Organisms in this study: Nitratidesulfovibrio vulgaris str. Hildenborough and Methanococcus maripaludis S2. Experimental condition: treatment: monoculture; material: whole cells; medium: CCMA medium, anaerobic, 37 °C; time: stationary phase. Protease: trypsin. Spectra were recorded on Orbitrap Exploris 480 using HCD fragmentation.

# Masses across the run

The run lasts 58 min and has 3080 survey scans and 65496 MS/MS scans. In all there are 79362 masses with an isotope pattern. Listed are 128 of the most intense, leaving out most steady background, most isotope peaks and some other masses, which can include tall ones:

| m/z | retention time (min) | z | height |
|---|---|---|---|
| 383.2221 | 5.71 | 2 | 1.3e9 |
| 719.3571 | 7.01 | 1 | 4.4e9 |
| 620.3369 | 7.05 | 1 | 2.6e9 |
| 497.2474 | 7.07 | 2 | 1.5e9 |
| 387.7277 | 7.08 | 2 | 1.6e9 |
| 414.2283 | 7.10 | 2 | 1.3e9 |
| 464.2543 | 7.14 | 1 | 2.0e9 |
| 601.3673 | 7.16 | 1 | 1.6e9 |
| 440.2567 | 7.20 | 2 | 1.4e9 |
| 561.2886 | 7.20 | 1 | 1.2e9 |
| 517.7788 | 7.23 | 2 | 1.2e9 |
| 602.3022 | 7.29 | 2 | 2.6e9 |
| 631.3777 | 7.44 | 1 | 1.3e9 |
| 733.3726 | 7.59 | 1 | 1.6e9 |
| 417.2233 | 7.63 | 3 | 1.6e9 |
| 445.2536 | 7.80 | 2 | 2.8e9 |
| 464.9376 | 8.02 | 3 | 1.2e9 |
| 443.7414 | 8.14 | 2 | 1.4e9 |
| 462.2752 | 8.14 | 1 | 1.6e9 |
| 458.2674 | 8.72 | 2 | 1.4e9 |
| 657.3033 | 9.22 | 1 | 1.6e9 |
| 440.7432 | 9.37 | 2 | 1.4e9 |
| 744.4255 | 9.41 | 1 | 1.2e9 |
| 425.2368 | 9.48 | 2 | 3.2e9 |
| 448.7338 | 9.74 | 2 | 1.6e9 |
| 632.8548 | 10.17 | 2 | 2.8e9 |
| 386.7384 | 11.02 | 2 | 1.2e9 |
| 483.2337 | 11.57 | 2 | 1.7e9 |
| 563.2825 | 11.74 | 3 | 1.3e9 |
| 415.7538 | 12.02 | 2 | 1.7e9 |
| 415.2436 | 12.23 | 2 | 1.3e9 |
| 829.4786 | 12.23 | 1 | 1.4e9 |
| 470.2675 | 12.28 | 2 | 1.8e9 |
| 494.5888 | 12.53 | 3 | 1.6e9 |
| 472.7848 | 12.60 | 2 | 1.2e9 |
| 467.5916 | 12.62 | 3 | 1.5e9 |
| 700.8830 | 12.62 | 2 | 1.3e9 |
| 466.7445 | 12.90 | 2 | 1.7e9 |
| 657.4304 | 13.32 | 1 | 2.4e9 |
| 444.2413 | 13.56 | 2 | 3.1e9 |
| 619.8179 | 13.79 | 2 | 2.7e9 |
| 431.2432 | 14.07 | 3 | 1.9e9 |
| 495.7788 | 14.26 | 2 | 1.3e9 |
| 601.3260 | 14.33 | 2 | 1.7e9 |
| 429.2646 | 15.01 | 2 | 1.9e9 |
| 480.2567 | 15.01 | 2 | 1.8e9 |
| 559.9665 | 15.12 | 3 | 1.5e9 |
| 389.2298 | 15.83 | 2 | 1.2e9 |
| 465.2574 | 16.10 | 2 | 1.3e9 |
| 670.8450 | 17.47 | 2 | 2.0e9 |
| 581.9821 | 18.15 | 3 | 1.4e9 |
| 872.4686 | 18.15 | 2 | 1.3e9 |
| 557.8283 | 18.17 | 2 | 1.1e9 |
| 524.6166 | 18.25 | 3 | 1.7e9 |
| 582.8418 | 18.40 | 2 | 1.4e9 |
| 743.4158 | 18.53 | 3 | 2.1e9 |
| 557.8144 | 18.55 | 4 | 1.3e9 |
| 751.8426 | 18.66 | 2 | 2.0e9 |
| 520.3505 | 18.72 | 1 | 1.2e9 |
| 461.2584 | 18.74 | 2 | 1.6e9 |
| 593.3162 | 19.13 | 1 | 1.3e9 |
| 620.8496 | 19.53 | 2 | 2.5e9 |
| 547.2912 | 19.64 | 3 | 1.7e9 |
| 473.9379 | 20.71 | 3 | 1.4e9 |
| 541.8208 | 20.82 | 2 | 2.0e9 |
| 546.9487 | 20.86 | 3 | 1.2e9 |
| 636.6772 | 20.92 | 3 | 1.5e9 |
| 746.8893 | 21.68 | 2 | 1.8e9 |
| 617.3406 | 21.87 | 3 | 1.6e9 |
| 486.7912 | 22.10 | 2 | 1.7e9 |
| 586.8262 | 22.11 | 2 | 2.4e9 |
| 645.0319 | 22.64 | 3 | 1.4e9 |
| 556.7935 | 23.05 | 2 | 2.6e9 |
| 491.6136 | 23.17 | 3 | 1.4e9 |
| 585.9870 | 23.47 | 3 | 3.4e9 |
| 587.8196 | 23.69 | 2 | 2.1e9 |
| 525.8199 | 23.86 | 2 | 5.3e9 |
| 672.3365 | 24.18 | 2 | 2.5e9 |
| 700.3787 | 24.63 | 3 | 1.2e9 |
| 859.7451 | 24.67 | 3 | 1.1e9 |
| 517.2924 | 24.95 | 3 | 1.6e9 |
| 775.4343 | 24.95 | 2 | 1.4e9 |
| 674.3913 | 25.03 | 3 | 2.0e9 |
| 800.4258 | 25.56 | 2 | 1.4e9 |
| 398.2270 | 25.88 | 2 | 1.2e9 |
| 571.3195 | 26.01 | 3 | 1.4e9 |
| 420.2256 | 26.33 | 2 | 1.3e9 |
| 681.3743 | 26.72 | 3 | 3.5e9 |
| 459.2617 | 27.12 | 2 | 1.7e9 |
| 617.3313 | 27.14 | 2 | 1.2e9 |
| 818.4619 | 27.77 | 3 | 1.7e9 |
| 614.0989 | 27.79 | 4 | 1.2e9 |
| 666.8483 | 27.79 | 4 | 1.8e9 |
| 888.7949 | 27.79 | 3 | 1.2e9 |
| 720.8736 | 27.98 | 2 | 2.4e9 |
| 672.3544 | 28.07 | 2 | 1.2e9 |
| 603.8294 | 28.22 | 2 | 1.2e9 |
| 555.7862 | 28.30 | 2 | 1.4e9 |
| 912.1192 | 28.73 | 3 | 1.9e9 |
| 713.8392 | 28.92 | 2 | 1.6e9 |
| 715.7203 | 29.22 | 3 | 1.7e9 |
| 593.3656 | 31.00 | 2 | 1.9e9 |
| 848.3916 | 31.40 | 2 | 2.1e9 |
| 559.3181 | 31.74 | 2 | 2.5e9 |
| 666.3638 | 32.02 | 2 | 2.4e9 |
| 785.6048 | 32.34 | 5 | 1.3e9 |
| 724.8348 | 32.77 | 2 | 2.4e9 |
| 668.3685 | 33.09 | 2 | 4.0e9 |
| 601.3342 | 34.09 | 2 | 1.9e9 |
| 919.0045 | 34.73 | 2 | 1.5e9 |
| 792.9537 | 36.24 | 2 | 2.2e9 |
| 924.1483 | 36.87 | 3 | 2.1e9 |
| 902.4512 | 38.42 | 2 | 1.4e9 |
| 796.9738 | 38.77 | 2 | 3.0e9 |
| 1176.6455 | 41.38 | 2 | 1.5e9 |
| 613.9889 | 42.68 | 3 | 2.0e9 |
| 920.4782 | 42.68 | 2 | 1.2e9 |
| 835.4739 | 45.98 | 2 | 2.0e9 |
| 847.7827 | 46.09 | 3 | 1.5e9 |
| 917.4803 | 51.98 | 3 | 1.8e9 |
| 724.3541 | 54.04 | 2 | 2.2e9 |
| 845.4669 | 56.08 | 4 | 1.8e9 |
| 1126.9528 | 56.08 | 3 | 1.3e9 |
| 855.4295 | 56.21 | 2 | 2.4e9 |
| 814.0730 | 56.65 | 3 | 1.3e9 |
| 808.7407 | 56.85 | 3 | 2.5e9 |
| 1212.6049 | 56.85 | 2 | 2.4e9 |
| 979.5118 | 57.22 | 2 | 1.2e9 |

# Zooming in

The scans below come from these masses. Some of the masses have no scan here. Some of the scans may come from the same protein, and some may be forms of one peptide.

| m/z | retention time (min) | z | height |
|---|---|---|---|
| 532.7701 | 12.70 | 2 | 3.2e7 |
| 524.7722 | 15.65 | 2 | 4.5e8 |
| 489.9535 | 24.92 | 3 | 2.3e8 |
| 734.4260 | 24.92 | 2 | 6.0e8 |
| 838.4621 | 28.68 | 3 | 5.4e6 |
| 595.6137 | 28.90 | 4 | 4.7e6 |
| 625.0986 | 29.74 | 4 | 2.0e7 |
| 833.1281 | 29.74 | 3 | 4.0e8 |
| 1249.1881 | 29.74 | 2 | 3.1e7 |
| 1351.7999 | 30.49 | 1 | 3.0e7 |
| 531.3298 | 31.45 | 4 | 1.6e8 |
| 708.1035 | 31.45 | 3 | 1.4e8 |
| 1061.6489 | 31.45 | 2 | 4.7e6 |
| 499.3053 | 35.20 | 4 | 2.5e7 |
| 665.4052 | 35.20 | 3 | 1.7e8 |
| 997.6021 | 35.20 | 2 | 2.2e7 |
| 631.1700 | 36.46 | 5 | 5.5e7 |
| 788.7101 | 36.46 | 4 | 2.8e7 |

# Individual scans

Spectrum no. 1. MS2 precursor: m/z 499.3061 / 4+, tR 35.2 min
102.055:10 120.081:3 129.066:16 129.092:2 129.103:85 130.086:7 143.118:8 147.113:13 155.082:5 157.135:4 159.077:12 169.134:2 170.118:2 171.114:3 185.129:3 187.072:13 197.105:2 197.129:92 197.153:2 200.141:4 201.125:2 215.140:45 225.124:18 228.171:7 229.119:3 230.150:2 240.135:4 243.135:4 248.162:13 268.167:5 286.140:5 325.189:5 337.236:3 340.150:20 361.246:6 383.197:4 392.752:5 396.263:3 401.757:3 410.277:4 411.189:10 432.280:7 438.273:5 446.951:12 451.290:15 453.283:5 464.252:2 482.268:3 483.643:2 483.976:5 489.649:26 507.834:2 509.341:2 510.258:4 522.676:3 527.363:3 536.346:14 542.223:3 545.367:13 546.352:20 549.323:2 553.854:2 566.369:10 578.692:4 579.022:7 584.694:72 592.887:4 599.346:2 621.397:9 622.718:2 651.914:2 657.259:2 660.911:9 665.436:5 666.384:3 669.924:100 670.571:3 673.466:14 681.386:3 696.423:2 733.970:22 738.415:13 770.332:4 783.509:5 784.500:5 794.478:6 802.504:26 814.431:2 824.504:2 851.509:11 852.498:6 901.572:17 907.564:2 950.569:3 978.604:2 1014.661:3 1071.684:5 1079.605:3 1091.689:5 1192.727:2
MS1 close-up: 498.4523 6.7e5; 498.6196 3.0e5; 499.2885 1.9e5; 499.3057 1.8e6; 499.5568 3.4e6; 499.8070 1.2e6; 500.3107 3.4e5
Proposed sequence: EIDAVKPGLGLVEKLALTK (confidence 0.99)
Peaks accounted for:
mz,ion
102.055,a1+
129.103,y1-H2O+
130.086,y1-NH3+
143.118,internal AV-CO
147.113,y1+
155.082,internal PG
157.135,internal LA-CO
159.077,internal DA-CO
171.114,internal AV
185.129,internal LA
187.072,internal DA
201.125,internal ID-CO
215.140,a2+
225.124,b2-H2O+
228.171,internal VK
229.119,internal ID
230.150,y2-H2O+
243.135,b2+
248.162,y2+
268.167,internal PGL
286.140,internal DAV
325.189,internal PGLG
337.236,y6++
340.150,b3-H2O+
361.246,y3+
392.752,y7-H2O++
396.263,internal AVKP
401.757,y7++
411.189,b4-H2O+
432.280,y4+
438.273,internal PGLGL
446.951,y13+++
451.290,y8++
482.268,b10-NH3++
489.649,y14+++
507.834,y9++
510.258,b5-H2O+
522.676,y15+++
527.363,y5-H2O+
536.346,y10++
545.367,y5+
546.352,y16+++
584.694,y17+++
592.887,y11++
621.397,y12++
669.924,y13++
673.466,y6+
733.970,y14++
783.509,y15++
784.500,y7-H2O+
802.504,y7+
901.572,y8+
1014.661,y9+
1071.684,y10+

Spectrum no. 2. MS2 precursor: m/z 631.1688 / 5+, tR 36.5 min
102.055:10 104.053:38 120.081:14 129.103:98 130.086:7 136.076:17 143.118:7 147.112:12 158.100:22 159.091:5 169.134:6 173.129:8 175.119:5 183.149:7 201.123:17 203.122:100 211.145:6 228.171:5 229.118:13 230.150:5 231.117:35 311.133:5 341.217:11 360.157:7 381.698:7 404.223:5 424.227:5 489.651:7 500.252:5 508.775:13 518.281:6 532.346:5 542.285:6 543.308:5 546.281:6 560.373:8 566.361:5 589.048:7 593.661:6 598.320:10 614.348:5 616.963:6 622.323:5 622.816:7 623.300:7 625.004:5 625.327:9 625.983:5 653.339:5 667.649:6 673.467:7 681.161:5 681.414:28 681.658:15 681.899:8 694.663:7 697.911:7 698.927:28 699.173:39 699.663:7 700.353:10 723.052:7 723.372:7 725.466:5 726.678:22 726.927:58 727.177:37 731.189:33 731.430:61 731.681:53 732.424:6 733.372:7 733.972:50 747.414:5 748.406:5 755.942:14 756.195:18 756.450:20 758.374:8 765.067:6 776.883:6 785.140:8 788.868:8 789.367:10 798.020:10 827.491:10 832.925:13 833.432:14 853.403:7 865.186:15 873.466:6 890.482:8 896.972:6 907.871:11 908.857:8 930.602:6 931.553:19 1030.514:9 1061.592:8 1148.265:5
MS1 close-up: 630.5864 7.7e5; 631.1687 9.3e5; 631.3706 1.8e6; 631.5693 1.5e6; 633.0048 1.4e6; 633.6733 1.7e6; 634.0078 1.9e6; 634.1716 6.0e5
Proposed sequence: MVEAGALETKEIDAVKPGLGLVEKLALTKK (confidence 0.90)
Peaks accounted for:
mz,ion
102.055,imm E
104.053,imm M
129.103,y1-H2O+
130.086,y1-NH3+
147.112,y1+
203.122,a2+
231.117,b2+
341.217,internal GLGL
360.157,b3+
489.651,y14+++
532.346,y15+++
560.373,y5+
589.048,y17+++
673.467,y6+
725.466,y14-NH3++
733.972,y14++
798.020,y15++
827.491,y23+++
865.186,y24+++
907.871,y26+++
930.602,y8+
931.553,y27+++
1030.514,b10+

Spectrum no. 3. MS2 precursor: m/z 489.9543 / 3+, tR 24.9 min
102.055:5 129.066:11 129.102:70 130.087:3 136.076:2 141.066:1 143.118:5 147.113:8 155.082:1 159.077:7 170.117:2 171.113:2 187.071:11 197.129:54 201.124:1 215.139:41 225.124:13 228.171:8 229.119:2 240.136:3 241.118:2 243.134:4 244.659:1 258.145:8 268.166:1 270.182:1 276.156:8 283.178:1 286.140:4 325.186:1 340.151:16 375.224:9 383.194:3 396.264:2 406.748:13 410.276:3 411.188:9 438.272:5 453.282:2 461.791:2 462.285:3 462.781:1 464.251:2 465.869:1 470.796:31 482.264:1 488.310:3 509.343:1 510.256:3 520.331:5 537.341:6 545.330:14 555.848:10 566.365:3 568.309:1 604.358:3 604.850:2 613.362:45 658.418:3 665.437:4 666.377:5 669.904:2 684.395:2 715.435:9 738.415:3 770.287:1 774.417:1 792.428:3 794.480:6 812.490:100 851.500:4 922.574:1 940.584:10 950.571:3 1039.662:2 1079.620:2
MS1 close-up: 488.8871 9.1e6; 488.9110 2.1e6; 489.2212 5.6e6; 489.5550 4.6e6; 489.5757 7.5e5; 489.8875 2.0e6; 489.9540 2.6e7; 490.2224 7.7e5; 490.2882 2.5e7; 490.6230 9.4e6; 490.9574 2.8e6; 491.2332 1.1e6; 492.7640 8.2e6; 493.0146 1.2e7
Compared with scan 1, the neutral mass is about 526.35 Da lighter. Shared peaks include that scan's b2+ and y1+. Moved by the same mass, divided by the ion's charge: that scan's y7+ to 276.156 (y2+ here), y8+ to 375.224 (y3+ here), y9+ to 488.310 (y4+ here), y9++ to 244.659 (y4++ here), y10+ to 545.330 (y5+ here).
Proposed sequence: EIDAVKPGLGLVEK (confidence 0.99)
Peaks accounted for:
mz,ion
102.055,a1+
129.102,y1-H2O+
130.087,y1-NH3+
143.118,internal AV-CO
147.113,y1+
155.082,internal PG
159.077,internal DA-CO
171.113,internal AV
187.071,internal DA
201.124,internal ID-CO
215.139,a2+
225.124,b2-H2O+
228.171,internal VK
229.119,internal ID
243.134,b2+
244.659,y4++
258.145,y2-H2O+
268.166,internal PGL
270.182,internal GLV
276.156,y2+
283.178,internal KPG
286.140,internal DAV
325.186,internal PGLG
340.151,b3-H2O+
375.224,y3+
396.264,internal AVKP
406.748,y8++
411.188,b4-H2O+
438.272,internal PGLGL
461.791,y9-H2O++
462.285,y9-NH3++
470.796,y9++
482.264,b10-NH3++
488.310,y4+
510.256,b5-H2O+
520.331,y10++
537.341,internal PGLGLV
545.330,y5+
555.848,y11++
604.358,y12-H2O++
604.850,y12-NH3++
613.362,y12++
658.418,y6+
669.904,y13++
715.435,y7+
792.428,b8-H2O+
794.480,y8-H2O+
812.490,y8+
922.574,y9-H2O+
940.584,y9+
1039.662,y10+

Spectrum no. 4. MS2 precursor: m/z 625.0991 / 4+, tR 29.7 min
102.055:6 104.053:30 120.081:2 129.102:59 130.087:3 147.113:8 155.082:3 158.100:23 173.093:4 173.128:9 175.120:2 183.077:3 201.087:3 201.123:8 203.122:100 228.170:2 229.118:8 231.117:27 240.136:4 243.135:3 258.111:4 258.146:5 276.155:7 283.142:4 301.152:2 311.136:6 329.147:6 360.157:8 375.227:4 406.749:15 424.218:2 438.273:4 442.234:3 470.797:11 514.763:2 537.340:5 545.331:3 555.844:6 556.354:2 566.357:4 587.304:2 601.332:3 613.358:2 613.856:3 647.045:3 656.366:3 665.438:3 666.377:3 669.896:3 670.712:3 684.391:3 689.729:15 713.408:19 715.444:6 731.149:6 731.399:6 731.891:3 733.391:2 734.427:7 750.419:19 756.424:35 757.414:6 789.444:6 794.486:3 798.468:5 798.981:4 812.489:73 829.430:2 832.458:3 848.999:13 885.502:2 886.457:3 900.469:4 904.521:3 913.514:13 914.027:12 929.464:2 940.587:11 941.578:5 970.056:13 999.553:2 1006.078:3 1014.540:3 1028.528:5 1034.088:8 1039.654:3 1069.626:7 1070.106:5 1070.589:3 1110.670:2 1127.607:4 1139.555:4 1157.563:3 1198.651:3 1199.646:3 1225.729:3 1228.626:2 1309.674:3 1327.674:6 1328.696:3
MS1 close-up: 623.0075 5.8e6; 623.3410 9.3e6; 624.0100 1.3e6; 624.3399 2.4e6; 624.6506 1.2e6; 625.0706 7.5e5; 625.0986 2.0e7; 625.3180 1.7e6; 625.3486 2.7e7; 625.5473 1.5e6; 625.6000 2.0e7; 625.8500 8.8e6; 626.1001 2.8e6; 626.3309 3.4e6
Relative to scan 2, the neutral mass is about 654.44 Da lighter. Recurring here: scan 2's b2+, b3+ and y1+. Shifted by that mass, divided by the ion's charge: that scan's y8+ to 276.155 (y2+ here), y14++ to 406.749 (y8++ here), y15++ to 470.797 (y9++ here), y24+++ to 647.045 (y18+++ here), y26+++ to 689.729 (y20+++ here).
Proposed sequence: MVEAGALETKEIDAVKPGLGLVEK (confidence 0.99)
Peaks accounted for:
mz,ion
102.055,imm E
104.053,imm M
129.102,y1-H2O+
130.087,y1-NH3+
147.113,y1+
155.082,internal PG
173.093,internal EA-CO
183.077,internal EA-H2O
201.087,internal EA
201.123,internal VE-CO
203.122,a2+
228.170,internal VK
229.118,internal VE
231.117,b2+
243.135,internal LE
258.111,internal EAG
258.146,y2-H2O+
276.155,y2+
329.147,internal EAGA
360.157,b3+
375.227,y3+
406.749,y8++
438.273,internal PGLGL
470.797,y9++
537.340,internal PGLGLV
545.331,y5+
555.844,y11++
613.358,y12++
613.856,y12++ M+1
647.045,y18+++
669.896,y13++
670.712,y19+++
689.729,y20+++
713.408,y21+++
715.444,y7+
734.427,y14++
756.424,y22+++
789.444,y23+++
794.486,y8-H2O+
798.468,y15++
812.489,y8+
848.999,y16++
904.521,y17-H2O++
913.514,y17++
940.587,y9+
970.056,y18++
1034.088,y20++
1039.654,y10+
1069.626,y21++
1225.729,y12+

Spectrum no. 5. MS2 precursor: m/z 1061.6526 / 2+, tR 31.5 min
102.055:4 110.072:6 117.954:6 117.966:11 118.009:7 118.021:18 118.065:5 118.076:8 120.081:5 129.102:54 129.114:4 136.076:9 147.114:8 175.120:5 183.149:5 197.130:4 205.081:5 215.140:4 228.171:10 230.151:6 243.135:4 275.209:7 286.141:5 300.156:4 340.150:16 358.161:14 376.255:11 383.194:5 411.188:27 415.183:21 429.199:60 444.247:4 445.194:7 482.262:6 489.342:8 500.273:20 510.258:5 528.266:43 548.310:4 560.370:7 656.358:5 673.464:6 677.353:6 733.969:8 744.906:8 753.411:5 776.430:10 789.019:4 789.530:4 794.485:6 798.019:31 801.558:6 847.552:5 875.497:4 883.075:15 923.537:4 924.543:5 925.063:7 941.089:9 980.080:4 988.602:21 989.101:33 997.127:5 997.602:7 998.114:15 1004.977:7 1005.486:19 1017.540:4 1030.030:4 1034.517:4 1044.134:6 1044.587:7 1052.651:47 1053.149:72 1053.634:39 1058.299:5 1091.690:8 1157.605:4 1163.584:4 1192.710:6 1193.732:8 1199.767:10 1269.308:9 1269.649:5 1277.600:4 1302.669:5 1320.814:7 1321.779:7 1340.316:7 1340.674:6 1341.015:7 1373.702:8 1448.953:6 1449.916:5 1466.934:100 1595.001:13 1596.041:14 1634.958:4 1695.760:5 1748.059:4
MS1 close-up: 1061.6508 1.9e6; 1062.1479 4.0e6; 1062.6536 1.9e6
Relative to scan 1, this peptide measures about 128.10 Da heavier. Recurring here: that scan's b2+ and y1+. Shifted by that mass: that scan's y2+ to 376.255 (y3+ here), y3+ to 489.342 (y4+ here), y4+ to 560.370 (y5+ here), y5+ to 673.464 (y6+ here), y6+ to 801.558 (y7+ here).
Proposed sequence: EIDAVKPGLGLVEKLALTKK (confidence 0.99)
Peaks accounted for:
mz,ion
102.055,a1+
129.102,y1-H2O+
147.114,y1+
215.140,a2+
228.171,internal VK
230.151,internal TK
243.135,b2+
275.209,y2+
286.141,internal DAV
300.156,internal IDA
340.150,b3-H2O+
358.161,b3+
376.255,y3+
411.188,b4-H2O+
429.199,b4+
482.262,b10-NH3++
489.342,y4+
500.273,a5+
510.258,b5-H2O+
528.266,b5+
560.370,y5+
656.358,b6+
673.464,y6+
733.969,y14++
753.411,b7+
789.019,y15-H2O++
798.019,y15++
801.558,y7+
847.552,y16++
883.075,y17++
923.537,b9+
924.543,b18++
980.080,b19-NH3++
988.602,b19++
989.101,b19++ M+1
997.127,y19++
1052.651,p-H2O++
1053.149,p-NH3++
1192.710,b12+
1199.767,y11+
1449.916,y14-NH3+
1466.934,y14+

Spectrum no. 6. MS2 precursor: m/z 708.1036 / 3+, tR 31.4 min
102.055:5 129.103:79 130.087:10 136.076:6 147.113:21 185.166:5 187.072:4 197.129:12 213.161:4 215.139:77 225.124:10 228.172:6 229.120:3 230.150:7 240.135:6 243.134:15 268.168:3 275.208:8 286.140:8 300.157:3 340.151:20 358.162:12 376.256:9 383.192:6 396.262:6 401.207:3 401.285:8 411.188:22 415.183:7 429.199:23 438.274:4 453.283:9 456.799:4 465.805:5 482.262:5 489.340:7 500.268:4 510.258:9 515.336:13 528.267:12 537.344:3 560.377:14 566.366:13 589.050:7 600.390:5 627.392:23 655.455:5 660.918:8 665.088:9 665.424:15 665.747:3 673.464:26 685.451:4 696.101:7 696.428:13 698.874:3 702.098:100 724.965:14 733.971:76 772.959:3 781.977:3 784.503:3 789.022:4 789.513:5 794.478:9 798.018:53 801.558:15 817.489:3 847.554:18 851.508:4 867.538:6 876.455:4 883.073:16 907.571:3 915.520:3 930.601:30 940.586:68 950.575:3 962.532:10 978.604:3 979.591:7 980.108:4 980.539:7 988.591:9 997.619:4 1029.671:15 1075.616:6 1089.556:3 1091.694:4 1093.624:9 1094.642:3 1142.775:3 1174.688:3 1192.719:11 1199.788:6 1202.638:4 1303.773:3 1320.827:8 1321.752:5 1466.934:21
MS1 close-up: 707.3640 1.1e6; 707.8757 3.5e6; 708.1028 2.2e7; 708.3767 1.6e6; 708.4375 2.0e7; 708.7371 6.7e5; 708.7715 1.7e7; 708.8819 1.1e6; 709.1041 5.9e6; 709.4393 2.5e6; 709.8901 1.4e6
The same neutral mass as scan 5, in a different charge state and at about the same time. Shared peaks include that scan's y5+, y6+, y7+, y14+, y14++, y15++, y16++ and y17++.
Proposed sequence: EIDAVKPGLGLVEKLALTKK (confidence 0.99)
Peaks accounted for:
mz,ion
102.055,a1+
129.103,y1-H2O+
130.087,y1-NH3+
147.113,y1+
185.166,internal LV-CO
187.072,internal DA
213.161,internal LV
215.139,a2+
225.124,b2-H2O+
228.172,internal VK
229.120,internal ID
230.150,internal TK
243.134,b2+
268.168,internal PGL
275.208,y2+
286.140,internal DAV
300.157,internal IDA
340.151,b3-H2O+
358.162,b3+
376.256,y3+
396.262,internal AVKP
401.207,a4+
401.285,y7++
411.188,b4-H2O+
429.199,b4+
438.274,internal PGLGL
456.799,y8-H2O++
465.805,y8++
482.262,b10-NH3++
489.340,y4+
510.258,b5-H2O+
515.336,y9++
528.267,b5+
537.344,internal PGLGLV
560.377,y5+
589.050,y17+++
600.390,y11++
627.392,y18+++
655.455,y6-H2O+
665.088,y19+++
665.424,y19+++ M+1
673.464,y6+
685.451,y13++
702.098,p-H2O+++
724.965,y14-H2O++
733.971,y14++
772.959,b15-H2O++
789.022,y15-H2O++
789.513,y15-NH3++
798.018,y15++
801.558,y7+
817.489,b16++
847.554,y16++
883.073,y17++
930.601,y8+
940.586,y18++
962.532,b10-H2O+
979.591,b19-H2O++
980.539,b10+
988.591,b19++
1029.671,y9+
1075.616,b11-H2O+
1093.624,b11+
1174.688,b12-H2O+
1321.752,b13+
1466.934,y14+

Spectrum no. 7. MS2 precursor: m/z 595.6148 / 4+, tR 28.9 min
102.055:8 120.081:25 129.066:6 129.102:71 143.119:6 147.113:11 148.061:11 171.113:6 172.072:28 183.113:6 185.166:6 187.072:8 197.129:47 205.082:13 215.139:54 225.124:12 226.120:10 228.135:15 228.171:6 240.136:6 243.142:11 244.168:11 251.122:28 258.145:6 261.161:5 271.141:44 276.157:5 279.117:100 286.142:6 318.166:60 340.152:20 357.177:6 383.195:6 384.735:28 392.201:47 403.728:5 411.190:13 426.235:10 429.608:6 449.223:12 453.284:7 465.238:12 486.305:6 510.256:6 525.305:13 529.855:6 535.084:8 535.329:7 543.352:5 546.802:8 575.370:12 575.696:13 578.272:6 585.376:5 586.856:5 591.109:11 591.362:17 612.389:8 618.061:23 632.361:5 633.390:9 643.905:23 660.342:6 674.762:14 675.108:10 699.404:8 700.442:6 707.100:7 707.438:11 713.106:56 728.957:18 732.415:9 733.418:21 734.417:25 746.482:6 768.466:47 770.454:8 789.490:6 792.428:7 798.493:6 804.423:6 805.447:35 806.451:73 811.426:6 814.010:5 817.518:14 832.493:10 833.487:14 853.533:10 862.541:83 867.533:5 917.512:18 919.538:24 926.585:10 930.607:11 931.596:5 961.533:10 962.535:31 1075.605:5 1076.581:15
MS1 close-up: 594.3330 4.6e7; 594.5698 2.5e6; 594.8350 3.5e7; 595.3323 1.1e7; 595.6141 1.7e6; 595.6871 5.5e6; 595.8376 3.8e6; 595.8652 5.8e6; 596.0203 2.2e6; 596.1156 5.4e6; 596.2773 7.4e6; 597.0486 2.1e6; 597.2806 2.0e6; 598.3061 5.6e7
Relative to scan 5, the neutral mass is about 257.14 Da heavier. Shared peaks include scan 5's y1+. Shifted by that mass, divided by the ion's charge: that scan's y3+ to 633.390 (y5+ here), y4+ to 746.482 (y6+ here), y5+ to 817.518 (y7+ here), y6+ to 930.607 (y8+ here), y14++ to 862.541 (y16++ here).
Proposed sequence: EIDAVKPGLGLVEKLALTKKEK (confidence 0.99)
Peaks accounted for:
mz,ion
102.055,a1+
129.102,y1-H2O+
147.113,y1+
215.139,a2+
225.124,b2-H2O+
228.135,internal GLG
258.145,y2-H2O+
276.157,y2+
286.142,internal DAV
340.152,b3-H2O+
411.190,b4-H2O+
429.608,y11+++
486.305,y13+++
510.256,b5-H2O+
529.855,y9++
535.084,y20++++
575.370,y16+++
585.376,y10-H2O++
591.109,p-H2O++++
591.362,p-NH3++++
618.061,y17+++
633.390,y5+
643.905,y11++
674.762,y19+++
700.442,y12++
713.106,y20+++
728.957,y13++
746.482,y6+
792.428,b8-H2O+
814.010,y15++
817.518,y7+
853.533,y16-H2O++
862.541,y16++
926.585,y17++
930.607,y8+
962.535,b10-H2O+
1075.605,b11-H2O+
1076.581,b11-NH3+
Probably mixed in: ITKENIFAVPQTVVPK, charge 3, m/z 595.35; its peaks: y2+ 244.168, y5+ 543.352, b6+ 699.404, y7+ 768.466, y8+ 867.533, b8+ 917.512

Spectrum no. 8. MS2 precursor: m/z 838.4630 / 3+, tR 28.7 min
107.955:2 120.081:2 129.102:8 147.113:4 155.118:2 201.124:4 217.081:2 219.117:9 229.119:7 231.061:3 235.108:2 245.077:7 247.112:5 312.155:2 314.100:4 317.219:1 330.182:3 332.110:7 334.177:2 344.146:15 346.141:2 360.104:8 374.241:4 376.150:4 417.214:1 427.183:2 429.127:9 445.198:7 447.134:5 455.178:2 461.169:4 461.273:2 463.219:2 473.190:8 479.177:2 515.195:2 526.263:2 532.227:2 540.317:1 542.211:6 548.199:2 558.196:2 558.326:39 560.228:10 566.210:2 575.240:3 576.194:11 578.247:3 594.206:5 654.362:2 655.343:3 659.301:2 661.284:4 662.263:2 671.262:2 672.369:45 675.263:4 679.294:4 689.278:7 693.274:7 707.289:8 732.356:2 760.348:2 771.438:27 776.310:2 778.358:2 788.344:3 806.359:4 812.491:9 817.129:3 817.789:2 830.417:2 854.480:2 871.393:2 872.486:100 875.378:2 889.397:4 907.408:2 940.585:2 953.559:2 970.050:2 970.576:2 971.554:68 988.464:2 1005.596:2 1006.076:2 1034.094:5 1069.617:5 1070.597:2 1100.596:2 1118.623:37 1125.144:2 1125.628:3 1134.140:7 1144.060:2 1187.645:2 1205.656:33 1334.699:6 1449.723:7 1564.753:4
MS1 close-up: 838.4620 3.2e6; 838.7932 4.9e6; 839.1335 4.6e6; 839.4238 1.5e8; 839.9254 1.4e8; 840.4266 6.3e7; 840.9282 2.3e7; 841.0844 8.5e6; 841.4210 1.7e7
Against scan 4, this peptide measures about 16.00 Da heavier. The peaks in common include scan 4's y1+, y8+, y9+, y18++, y20++ and y21++. Shifted by that mass: that scan's b2+ to 247.112, b3+ to 376.150.
Proposed sequence: M[Oxidation]VEAGALETKEIDAVKPGLGLVEK (confidence 0.90)
Peaks accounted for:
mz,ion
129.102,y1-H2O+
147.113,y1+
219.117,a2+
247.112,b2+
312.155,b3-CH4SO+
376.150,b3+
575.240,b6+
812.491,y8+
817.129,p-CH4SO+++
940.585,y9+
970.050,y18++
1005.596,y19++
1034.094,y20++
1069.617,y21++
1125.144,y22-H2O++
1125.628,y22-NH3++
1134.140,y22++
Probably mixed in: IDDESFVTVNPSGGLK, charge 2, m/z 839.42; its peaks: b2+ 229.119, y3+ 317.219, b3+ 344.146, y4+ 374.241, y5+ 461.273, b4+ 473.190, y6+ 558.326, y7+ 672.369, b6+ 707.289, y8+ 771.438, b7+ 806.359, y9+ 872.486, b8+ 907.408, y10+ 971.554, y11+ 1118.623, y12+ 1205.656, y13+ 1334.699, y14+ 1449.723, y15+ 1564.753

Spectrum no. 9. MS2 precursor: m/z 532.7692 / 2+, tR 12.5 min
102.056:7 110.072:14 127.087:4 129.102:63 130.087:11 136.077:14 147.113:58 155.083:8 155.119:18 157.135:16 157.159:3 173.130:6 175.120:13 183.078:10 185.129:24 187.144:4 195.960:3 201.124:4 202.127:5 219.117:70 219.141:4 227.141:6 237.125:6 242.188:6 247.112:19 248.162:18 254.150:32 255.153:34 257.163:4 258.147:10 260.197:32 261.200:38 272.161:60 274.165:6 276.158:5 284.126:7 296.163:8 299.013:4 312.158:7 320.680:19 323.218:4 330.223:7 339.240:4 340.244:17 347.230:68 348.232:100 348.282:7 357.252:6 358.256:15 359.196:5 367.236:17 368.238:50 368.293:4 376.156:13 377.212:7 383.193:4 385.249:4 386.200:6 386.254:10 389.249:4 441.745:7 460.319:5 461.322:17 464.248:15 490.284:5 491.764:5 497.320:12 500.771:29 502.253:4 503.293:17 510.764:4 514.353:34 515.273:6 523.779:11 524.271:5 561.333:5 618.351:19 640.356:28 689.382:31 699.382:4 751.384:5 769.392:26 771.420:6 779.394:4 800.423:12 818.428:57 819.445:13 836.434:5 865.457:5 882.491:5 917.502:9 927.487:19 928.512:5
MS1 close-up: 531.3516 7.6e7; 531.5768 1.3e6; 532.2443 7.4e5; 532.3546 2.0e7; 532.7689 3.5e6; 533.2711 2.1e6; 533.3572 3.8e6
Proposed sequence: M[Oxidation]VEAGALETK (confidence 0.50); M[Oxidation]VEAGAIETK (confidence 0.50)
I/L variants: identical fragment masses.
Peaks accounted for under the best match:
mz,ion
102.056,imm E
129.102,y1-H2O+
130.087,y1-NH3+
147.113,y1+
219.117,a2+
247.112,b2+
248.162,y2+
272.161,y5-H2O++
312.158,b3-CH4SO+
359.196,y3-H2O+
376.156,b3+
383.193,b4-CH4SO+
490.284,y4+
500.771,p-CH4SO++
561.333,y5+
618.351,y6+
689.382,y7+
800.423,y8-H2O+
818.428,y8+
917.502,y9+

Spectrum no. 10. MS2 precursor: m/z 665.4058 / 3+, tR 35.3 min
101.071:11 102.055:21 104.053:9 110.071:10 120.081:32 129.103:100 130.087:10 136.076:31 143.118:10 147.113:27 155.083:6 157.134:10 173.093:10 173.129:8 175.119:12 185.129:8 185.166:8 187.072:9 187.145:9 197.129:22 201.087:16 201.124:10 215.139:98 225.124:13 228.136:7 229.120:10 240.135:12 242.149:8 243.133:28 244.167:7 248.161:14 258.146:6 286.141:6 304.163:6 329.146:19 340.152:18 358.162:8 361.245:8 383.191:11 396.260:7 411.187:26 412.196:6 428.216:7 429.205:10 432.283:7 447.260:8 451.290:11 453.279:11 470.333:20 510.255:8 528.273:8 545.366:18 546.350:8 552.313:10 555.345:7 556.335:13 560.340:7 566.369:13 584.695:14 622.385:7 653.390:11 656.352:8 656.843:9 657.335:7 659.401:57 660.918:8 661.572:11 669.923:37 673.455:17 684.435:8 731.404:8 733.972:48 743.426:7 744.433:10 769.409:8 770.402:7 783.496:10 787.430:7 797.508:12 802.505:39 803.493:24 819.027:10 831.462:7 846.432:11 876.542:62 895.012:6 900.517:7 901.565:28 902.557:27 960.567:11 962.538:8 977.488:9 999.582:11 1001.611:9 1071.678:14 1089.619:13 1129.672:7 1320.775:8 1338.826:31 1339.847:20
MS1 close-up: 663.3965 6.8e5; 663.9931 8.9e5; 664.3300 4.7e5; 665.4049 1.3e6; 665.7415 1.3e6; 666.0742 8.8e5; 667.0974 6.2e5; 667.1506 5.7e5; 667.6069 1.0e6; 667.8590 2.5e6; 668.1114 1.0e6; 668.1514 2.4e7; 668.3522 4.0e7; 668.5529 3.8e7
Same neutral mass as scan 1, at another charge and at about the same time. Recurring here: scan 1's y8+, y8++, y10+, y13++, y14++, y15++, y16+++ and y17+++.
Proposed sequence: EIDAVKPGLGLVEKLALTK (confidence 0.99)
Peaks accounted for:
mz,ion
102.055,a1+
129.103,y1-H2O+
130.087,y1-NH3+
147.113,y1+
155.083,internal PG
157.134,internal LA-CO
185.129,internal LA
187.072,internal DA
201.124,internal ID-CO
215.139,a2+
225.124,b2-H2O+
228.136,internal GLG
229.120,internal ID
240.135,internal EK-H2O
243.133,b2+
248.161,y2+
258.146,internal EK
286.141,internal DAV
340.152,b3-H2O+
358.162,b3+
361.245,y3+
396.260,internal AVKP
411.187,b4-H2O+
429.205,b4+
432.283,y4+
451.290,y8++
510.255,b5-H2O+
528.273,b5+
545.366,y5+
546.350,y16+++
584.695,y17+++
622.385,y18+++
656.352,b6+
659.401,p-H2O+++
660.918,y13-H2O++
669.923,y13++
673.455,y6+
733.972,y14++
783.496,y15++
802.505,y7+
819.027,y16++
876.542,y17++
901.565,y8+
962.538,b10-H2O+
1071.678,y10+
1338.826,y13+

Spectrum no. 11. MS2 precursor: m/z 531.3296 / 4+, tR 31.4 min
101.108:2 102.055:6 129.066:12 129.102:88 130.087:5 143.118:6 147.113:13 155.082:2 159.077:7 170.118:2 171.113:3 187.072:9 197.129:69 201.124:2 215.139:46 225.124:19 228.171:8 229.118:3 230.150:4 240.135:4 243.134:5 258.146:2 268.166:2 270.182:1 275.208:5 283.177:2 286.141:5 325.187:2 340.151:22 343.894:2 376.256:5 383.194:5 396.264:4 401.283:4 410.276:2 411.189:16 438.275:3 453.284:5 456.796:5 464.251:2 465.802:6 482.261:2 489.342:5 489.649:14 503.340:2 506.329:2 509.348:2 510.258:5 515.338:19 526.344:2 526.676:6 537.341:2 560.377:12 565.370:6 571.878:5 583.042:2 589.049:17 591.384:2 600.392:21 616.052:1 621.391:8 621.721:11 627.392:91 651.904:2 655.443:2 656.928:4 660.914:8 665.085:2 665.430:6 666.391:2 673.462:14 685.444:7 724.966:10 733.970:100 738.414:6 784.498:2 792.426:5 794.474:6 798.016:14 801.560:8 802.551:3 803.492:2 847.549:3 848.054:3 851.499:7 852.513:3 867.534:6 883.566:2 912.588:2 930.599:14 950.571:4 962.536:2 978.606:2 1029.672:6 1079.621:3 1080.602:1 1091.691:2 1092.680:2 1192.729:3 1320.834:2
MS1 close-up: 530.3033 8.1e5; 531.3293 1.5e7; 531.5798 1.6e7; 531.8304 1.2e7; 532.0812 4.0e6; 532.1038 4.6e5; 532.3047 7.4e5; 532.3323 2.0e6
Same neutral mass as scan 6, in a different charge state and at about the same time. Shared peaks include scan 6's y11++, y13++, y14++, y15++, y16++, y17+++, y18+++ and y19+++.
Proposed sequence: EIDAVKPGLGLVEKLALTKK (confidence 0.99)
Peaks accounted for:
mz,ion
101.108,imm K
102.055,a1+
129.102,y1-H2O+
130.087,y1-NH3+
143.118,internal AV-CO
147.113,y1+
155.082,internal PG
159.077,internal DA-CO
171.113,internal AV
187.072,internal DA
201.124,internal ID-CO
215.139,a2+
225.124,b2-H2O+
228.171,internal VK
229.118,internal ID
230.150,internal TK
240.135,internal EK-H2O
243.134,b2+
258.146,internal EK
268.166,internal PGL
270.182,internal GLV
275.208,y2+
283.177,internal KPG
286.141,internal DAV
325.187,internal PGLG
340.151,b3-H2O+
343.894,y9+++
376.256,y3+
396.264,internal AVKP
401.283,y7++
411.189,b4-H2O+
438.275,internal PGLGL
456.796,y8-H2O++
465.802,y8++
482.261,b10-NH3++
489.342,y4+
489.649,y14+++
506.329,y9-H2O++
510.258,b5-H2O+
515.338,y9++
537.341,internal PGLGLV
560.377,y5+
565.370,y16+++
571.878,y10++
589.049,y17+++
591.384,y11-H2O++
600.392,y11++
627.392,y18+++
656.928,y12++
665.085,y19+++
673.462,y6+
685.444,y13++
724.966,y14-H2O++
733.970,y14++
792.426,b8-H2O+
798.016,y15++
801.560,y7+
847.549,y16++
848.054,y16++ M+1
912.588,y8-H2O+
930.599,y8+
962.536,b10-H2O+
1029.672,y9+

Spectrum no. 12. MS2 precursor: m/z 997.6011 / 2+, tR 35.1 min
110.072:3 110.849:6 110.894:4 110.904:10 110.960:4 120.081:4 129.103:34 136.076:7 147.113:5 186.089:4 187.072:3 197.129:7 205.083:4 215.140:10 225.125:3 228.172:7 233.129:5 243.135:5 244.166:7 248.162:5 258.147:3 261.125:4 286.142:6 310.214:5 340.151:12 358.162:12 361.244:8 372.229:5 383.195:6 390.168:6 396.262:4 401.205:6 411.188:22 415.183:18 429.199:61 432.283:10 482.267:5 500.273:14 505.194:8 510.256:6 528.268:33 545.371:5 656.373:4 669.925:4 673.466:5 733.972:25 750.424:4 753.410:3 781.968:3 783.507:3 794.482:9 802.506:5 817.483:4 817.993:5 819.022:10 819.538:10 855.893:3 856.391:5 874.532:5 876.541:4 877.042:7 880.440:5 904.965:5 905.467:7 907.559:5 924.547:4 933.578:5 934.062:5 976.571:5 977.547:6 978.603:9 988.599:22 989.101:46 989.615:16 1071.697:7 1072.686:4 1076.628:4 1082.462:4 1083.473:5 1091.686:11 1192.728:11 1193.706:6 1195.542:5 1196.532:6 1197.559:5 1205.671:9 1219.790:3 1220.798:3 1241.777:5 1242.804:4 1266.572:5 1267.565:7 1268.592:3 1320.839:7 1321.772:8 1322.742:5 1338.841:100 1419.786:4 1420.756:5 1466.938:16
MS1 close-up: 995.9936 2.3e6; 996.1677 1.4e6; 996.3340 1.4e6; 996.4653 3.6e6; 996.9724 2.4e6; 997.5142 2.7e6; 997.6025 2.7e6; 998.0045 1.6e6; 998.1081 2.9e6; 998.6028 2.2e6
The same neutral mass as scan 1, at another charge and at about the same time. The peaks in common include that scan's y3+, y4+, y5+, y6+, y7+, y13++, y14++ and y15++.
Proposed sequence: EIDAVKPGLGLVEKLALTK (confidence 0.99)
Peaks accounted for:
mz,ion
129.103,y1-H2O+
147.113,y1+
187.072,internal DA
215.140,a2+
225.125,b2-H2O+
228.172,internal VK
243.135,b2+
248.162,y2+
258.147,internal EK
286.142,internal DAV
340.151,b3-H2O+
358.162,b3+
361.244,y3+
396.262,internal AVKP
401.205,a4+
411.188,b4-H2O+
429.199,b4+
432.283,y4+
482.267,b10-NH3++
500.273,a5+
510.256,b5-H2O+
528.268,b5+
545.371,y5+
669.925,y13++
673.466,y6+
733.972,y14++
753.410,b7+
781.968,b15++
783.507,y15++
802.506,y7+
817.483,b16++
819.022,y16++
876.541,y17++
877.042,y17++ M+1
924.547,b18++
988.599,p-H2O++
989.101,p-NH3++
1241.777,y12+
1320.839,y13-H2O+
1338.841,y13+
1466.938,y14+

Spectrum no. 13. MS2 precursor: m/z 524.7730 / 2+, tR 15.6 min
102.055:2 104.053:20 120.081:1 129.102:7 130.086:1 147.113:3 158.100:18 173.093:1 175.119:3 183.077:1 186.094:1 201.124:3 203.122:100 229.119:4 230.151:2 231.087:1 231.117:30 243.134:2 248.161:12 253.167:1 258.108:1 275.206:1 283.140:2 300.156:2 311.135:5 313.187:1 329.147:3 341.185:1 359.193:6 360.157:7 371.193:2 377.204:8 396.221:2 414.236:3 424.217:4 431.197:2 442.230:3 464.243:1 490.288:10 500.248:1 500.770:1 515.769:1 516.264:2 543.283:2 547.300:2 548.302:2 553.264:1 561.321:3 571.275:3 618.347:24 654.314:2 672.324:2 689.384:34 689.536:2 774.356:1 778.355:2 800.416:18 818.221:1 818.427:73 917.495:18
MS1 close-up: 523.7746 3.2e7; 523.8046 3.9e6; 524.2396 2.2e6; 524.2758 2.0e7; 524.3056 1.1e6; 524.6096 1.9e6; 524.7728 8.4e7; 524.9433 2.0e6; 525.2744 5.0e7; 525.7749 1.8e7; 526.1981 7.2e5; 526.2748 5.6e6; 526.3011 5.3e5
Proposed sequence: MVEAGALETK (confidence 0.50); MVEAGAIETK (confidence 0.50)
I/L variants: identical fragment masses.
Peaks accounted for under the best match:
mz,ion
102.055,imm E
104.053,imm M
129.102,y1-H2O+
130.086,y1-NH3+
147.113,y1+
201.124,internal VE-CO
203.122,a2+
229.119,internal VE
230.151,y2-H2O+
231.117,b2+
243.134,internal LE
248.161,y2+
258.108,internal EAG
300.156,internal VEA
313.187,internal AGAL
329.147,internal EAGA
359.193,y3-H2O+
360.157,b3+
371.193,internal GALE
377.204,y3+
431.197,b4+
490.288,y4+
515.769,p-H2O++
516.264,p-NH3++
561.321,y5+
618.347,y6+
689.384,y7+
800.416,y8-H2O+
818.427,y8+
917.495,y9+

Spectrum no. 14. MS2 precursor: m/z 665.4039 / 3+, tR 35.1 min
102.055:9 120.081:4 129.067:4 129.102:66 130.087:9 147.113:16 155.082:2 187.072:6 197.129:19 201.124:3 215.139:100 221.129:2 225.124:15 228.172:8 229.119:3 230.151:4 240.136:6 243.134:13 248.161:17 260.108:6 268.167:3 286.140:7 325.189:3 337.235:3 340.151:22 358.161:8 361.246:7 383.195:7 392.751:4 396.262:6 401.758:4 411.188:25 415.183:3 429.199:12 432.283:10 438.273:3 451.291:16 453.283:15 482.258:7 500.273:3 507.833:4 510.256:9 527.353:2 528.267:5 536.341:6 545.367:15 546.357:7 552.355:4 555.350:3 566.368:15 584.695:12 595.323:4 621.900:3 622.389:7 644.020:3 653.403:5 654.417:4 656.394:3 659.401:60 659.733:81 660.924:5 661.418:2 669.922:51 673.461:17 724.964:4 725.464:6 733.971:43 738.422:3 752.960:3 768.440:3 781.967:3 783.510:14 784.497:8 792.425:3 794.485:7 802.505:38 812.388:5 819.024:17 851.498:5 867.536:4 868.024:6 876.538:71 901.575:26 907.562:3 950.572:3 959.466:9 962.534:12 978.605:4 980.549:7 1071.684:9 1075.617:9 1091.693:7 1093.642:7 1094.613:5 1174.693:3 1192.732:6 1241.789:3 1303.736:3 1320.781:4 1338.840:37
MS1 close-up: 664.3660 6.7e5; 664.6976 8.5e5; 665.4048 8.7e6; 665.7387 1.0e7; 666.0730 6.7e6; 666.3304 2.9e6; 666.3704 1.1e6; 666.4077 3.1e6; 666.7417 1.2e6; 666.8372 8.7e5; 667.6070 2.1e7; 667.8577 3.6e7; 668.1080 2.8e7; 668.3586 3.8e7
The same neutral mass as scan 12, in a different charge state and at about the same time. Recurring here: that scan's y7+, y12+, y13+, y13++, y14++, y15++, y16++ and y17++.
Proposed sequence: EIDAVKPGLGLVEKLALTK (confidence 0.99)
Peaks accounted for:
mz,ion
102.055,a1+
129.102,y1-H2O+
130.087,y1-NH3+
147.113,y1+
155.082,internal PG
187.072,internal DA
201.124,internal ID-CO
215.139,a2+
225.124,b2-H2O+
228.172,internal VK
229.119,internal ID
230.151,y2-H2O+
243.134,b2+
248.161,y2+
268.167,internal PGL
286.140,internal DAV
325.189,internal PGLG
337.235,y6++
340.151,b3-H2O+
358.161,b3+
361.246,y3+
392.751,y7-H2O++
396.262,internal AVKP
401.758,y7++
411.188,b4-H2O+
429.199,b4+
432.283,y4+
438.273,internal PGLGL
451.291,y8++
482.258,b10-NH3++
500.273,a5+
507.833,y9++
510.256,b5-H2O+
527.353,y5-H2O+
528.267,b5+
536.341,y10++
545.367,y5+
584.695,y17+++
622.389,y18+++
659.401,p-H2O+++
659.733,p-NH3+++
660.924,y13-H2O++
669.922,y13++
673.461,y6+
724.964,y14-H2O++
725.464,y14-NH3++
733.971,y14++
781.967,b15++
783.510,y15++
784.497,y7-H2O+
792.425,b8-H2O+
802.505,y7+
819.024,y16++
867.536,y17-H2O++
868.024,y17-NH3++
876.538,y17++
901.575,y8+
962.534,b10-H2O+
980.549,b10+
1071.684,y10+
1075.617,b11-H2O+
1174.693,b12-H2O+
1241.789,y12+
1303.736,b13-H2O+
1338.840,y13+

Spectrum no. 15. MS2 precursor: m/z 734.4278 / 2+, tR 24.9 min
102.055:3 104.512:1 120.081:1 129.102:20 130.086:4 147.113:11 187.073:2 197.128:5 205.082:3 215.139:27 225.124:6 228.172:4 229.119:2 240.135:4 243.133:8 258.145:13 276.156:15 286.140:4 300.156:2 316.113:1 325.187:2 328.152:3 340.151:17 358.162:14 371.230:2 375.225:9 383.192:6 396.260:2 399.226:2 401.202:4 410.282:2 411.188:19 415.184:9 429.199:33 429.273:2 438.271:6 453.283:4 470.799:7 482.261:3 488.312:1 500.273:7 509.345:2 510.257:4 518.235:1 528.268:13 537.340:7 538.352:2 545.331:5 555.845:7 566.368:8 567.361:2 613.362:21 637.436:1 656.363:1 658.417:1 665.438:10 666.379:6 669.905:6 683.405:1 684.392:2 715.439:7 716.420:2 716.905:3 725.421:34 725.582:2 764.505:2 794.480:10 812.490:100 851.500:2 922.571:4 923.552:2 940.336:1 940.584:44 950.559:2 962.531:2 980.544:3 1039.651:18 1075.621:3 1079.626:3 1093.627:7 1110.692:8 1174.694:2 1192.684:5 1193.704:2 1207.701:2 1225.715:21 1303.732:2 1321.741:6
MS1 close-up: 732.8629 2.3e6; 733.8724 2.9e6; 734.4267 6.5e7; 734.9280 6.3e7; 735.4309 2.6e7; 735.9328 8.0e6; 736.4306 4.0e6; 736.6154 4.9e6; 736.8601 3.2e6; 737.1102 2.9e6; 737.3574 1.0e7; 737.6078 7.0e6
Same neutral mass as scan 3, at another charge and at about the same time. Shared peaks include scan 3's y7+, y8+, y9+, y9++, y10+, y11++, y12++ and y13++.
Proposed sequence: EIDAVKPGLGLVEK (confidence 0.99)
Peaks accounted for:
mz,ion
102.055,a1+
129.102,y1-H2O+
130.086,y1-NH3+
147.113,y1+
187.073,internal DA
215.139,a2+
225.124,b2-H2O+
228.172,internal VK
229.119,internal ID
243.133,b2+
258.145,y2-H2O+
276.156,y2+
286.140,internal DAV
300.156,internal IDA
325.187,internal PGLG
340.151,b3-H2O+
358.162,b3+
375.225,y3+
396.260,internal AVKP
399.226,internal IDAV
401.202,a4+
411.188,b4-H2O+
429.199,b4+
438.271,internal PGLGL
470.799,y9++
482.261,b10-NH3++
488.312,y4+
500.273,a5+
510.257,b5-H2O+
528.268,b5+
537.340,internal PGLGLV
545.331,y5+
555.845,y11++
613.362,y12++
656.363,b6+
658.417,y6+
669.905,y13++
715.439,y7+
725.421,p-H2O++
794.480,y8-H2O+
812.490,y8+
922.571,y9-H2O+
923.552,y9-NH3+
940.584,y9+
962.531,b10-H2O+
980.544,b10+
1039.651,y10+
1075.621,b11-H2O+
1093.627,b11+
1110.692,y11+
1174.694,b12-H2O+
1207.701,y12-H2O+
1225.715,y12+
1303.732,b13-H2O+
1321.741,b13+

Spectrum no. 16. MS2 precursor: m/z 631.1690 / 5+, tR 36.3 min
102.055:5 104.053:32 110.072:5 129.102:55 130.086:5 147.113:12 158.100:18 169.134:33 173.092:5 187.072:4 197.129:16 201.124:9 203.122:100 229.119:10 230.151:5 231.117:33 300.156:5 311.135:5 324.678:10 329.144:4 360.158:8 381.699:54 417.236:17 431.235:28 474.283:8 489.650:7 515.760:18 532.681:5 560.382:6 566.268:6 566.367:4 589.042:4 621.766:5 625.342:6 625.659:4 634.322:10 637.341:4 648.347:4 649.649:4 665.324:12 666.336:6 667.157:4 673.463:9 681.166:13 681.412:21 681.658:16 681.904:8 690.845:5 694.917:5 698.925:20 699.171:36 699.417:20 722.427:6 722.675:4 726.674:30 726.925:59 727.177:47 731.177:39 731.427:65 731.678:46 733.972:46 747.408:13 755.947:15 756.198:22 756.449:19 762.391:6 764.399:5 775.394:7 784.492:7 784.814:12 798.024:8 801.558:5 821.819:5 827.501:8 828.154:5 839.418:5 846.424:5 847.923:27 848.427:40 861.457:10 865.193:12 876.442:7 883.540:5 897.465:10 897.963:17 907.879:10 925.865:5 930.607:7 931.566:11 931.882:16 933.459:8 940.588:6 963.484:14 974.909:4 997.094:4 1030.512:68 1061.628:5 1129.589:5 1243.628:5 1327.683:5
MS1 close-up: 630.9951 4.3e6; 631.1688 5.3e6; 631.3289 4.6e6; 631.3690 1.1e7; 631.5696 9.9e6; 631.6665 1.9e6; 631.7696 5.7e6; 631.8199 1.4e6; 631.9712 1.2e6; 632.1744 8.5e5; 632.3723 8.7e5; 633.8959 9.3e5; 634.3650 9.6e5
The same precursor as scan 2 and at about the same time. The peaks in common include that scan's y14++, y14+++, y15++, y17+++, y23+++, y24+++, y26+++ and y27+++.
Proposed sequence: MVEAGALETKEIDAVKPGLGLVEKLALTKK (confidence 0.99)
Peaks accounted for:
mz,ion
102.055,imm E
104.053,imm M
129.102,y1-H2O+
130.086,y1-NH3+
147.113,y1+
203.122,a2+
231.117,b2+
300.156,internal VEA
329.144,internal EAGA
360.158,b3+
489.650,y14+++
515.760,b10++
560.382,y5+
589.042,y17+++
673.463,y6+
733.972,y14++
784.492,y22+++
798.024,y15++
801.558,y7+
827.501,y23+++
865.193,y24+++
907.879,y26+++
930.607,y8+
931.566,y27+++
940.588,y18++
1030.512,b10+
1061.628,y20++

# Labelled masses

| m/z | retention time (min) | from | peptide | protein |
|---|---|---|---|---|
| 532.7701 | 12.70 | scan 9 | M[Oxidation]VEAGALETK (I or L uncertain) | fruB |
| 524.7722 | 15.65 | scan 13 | MVEAGALETK (I or L uncertain) | fruB |
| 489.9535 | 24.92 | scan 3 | EIDAVKPGLGLVEK | fruB |
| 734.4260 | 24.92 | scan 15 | EIDAVKPGLGLVEK | fruB |
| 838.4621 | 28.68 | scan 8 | M[Oxidation]VEAGALETKEIDAVKPGLGLVEK | fruB |
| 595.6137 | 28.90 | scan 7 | EIDAVKPGLGLVEKLALTKKEK | fruB |
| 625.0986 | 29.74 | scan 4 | MVEAGALETKEIDAVKPGLGLVEK | fruB |
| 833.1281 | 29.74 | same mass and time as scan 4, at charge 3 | MVEAGALETKEIDAVKPGLGLVEK | fruB |
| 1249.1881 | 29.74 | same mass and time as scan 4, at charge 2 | MVEAGALETKEIDAVKPGLGLVEK | fruB |
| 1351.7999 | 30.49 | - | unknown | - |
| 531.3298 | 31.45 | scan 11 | EIDAVKPGLGLVEKLALTKK | fruB |
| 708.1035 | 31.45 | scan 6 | EIDAVKPGLGLVEKLALTKK | fruB |
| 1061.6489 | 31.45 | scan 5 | EIDAVKPGLGLVEKLALTKK | fruB |
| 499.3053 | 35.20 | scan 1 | EIDAVKPGLGLVEKLALTK | fruB |
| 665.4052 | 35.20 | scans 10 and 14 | EIDAVKPGLGLVEKLALTK | fruB |
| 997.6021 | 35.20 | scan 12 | EIDAVKPGLGLVEKLALTK | fruB |
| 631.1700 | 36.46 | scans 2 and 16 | MVEAGALETKEIDAVKPGLGLVEKLALTKK | fruB |
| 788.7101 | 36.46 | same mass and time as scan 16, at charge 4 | MVEAGALETKEIDAVKPGLGLVEKLALTKK | fruB |

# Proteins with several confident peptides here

- Scans 1, 2, 3, 4, 5, 6, 7, 8, 9, 10, 11, 12, 13, 14, 15 and 16: 7 peptides of Coenzyme F420 hydrogenase subunit beta (fruB, Q6LXG6). These scans cover residues 234-265 of its 282 residues.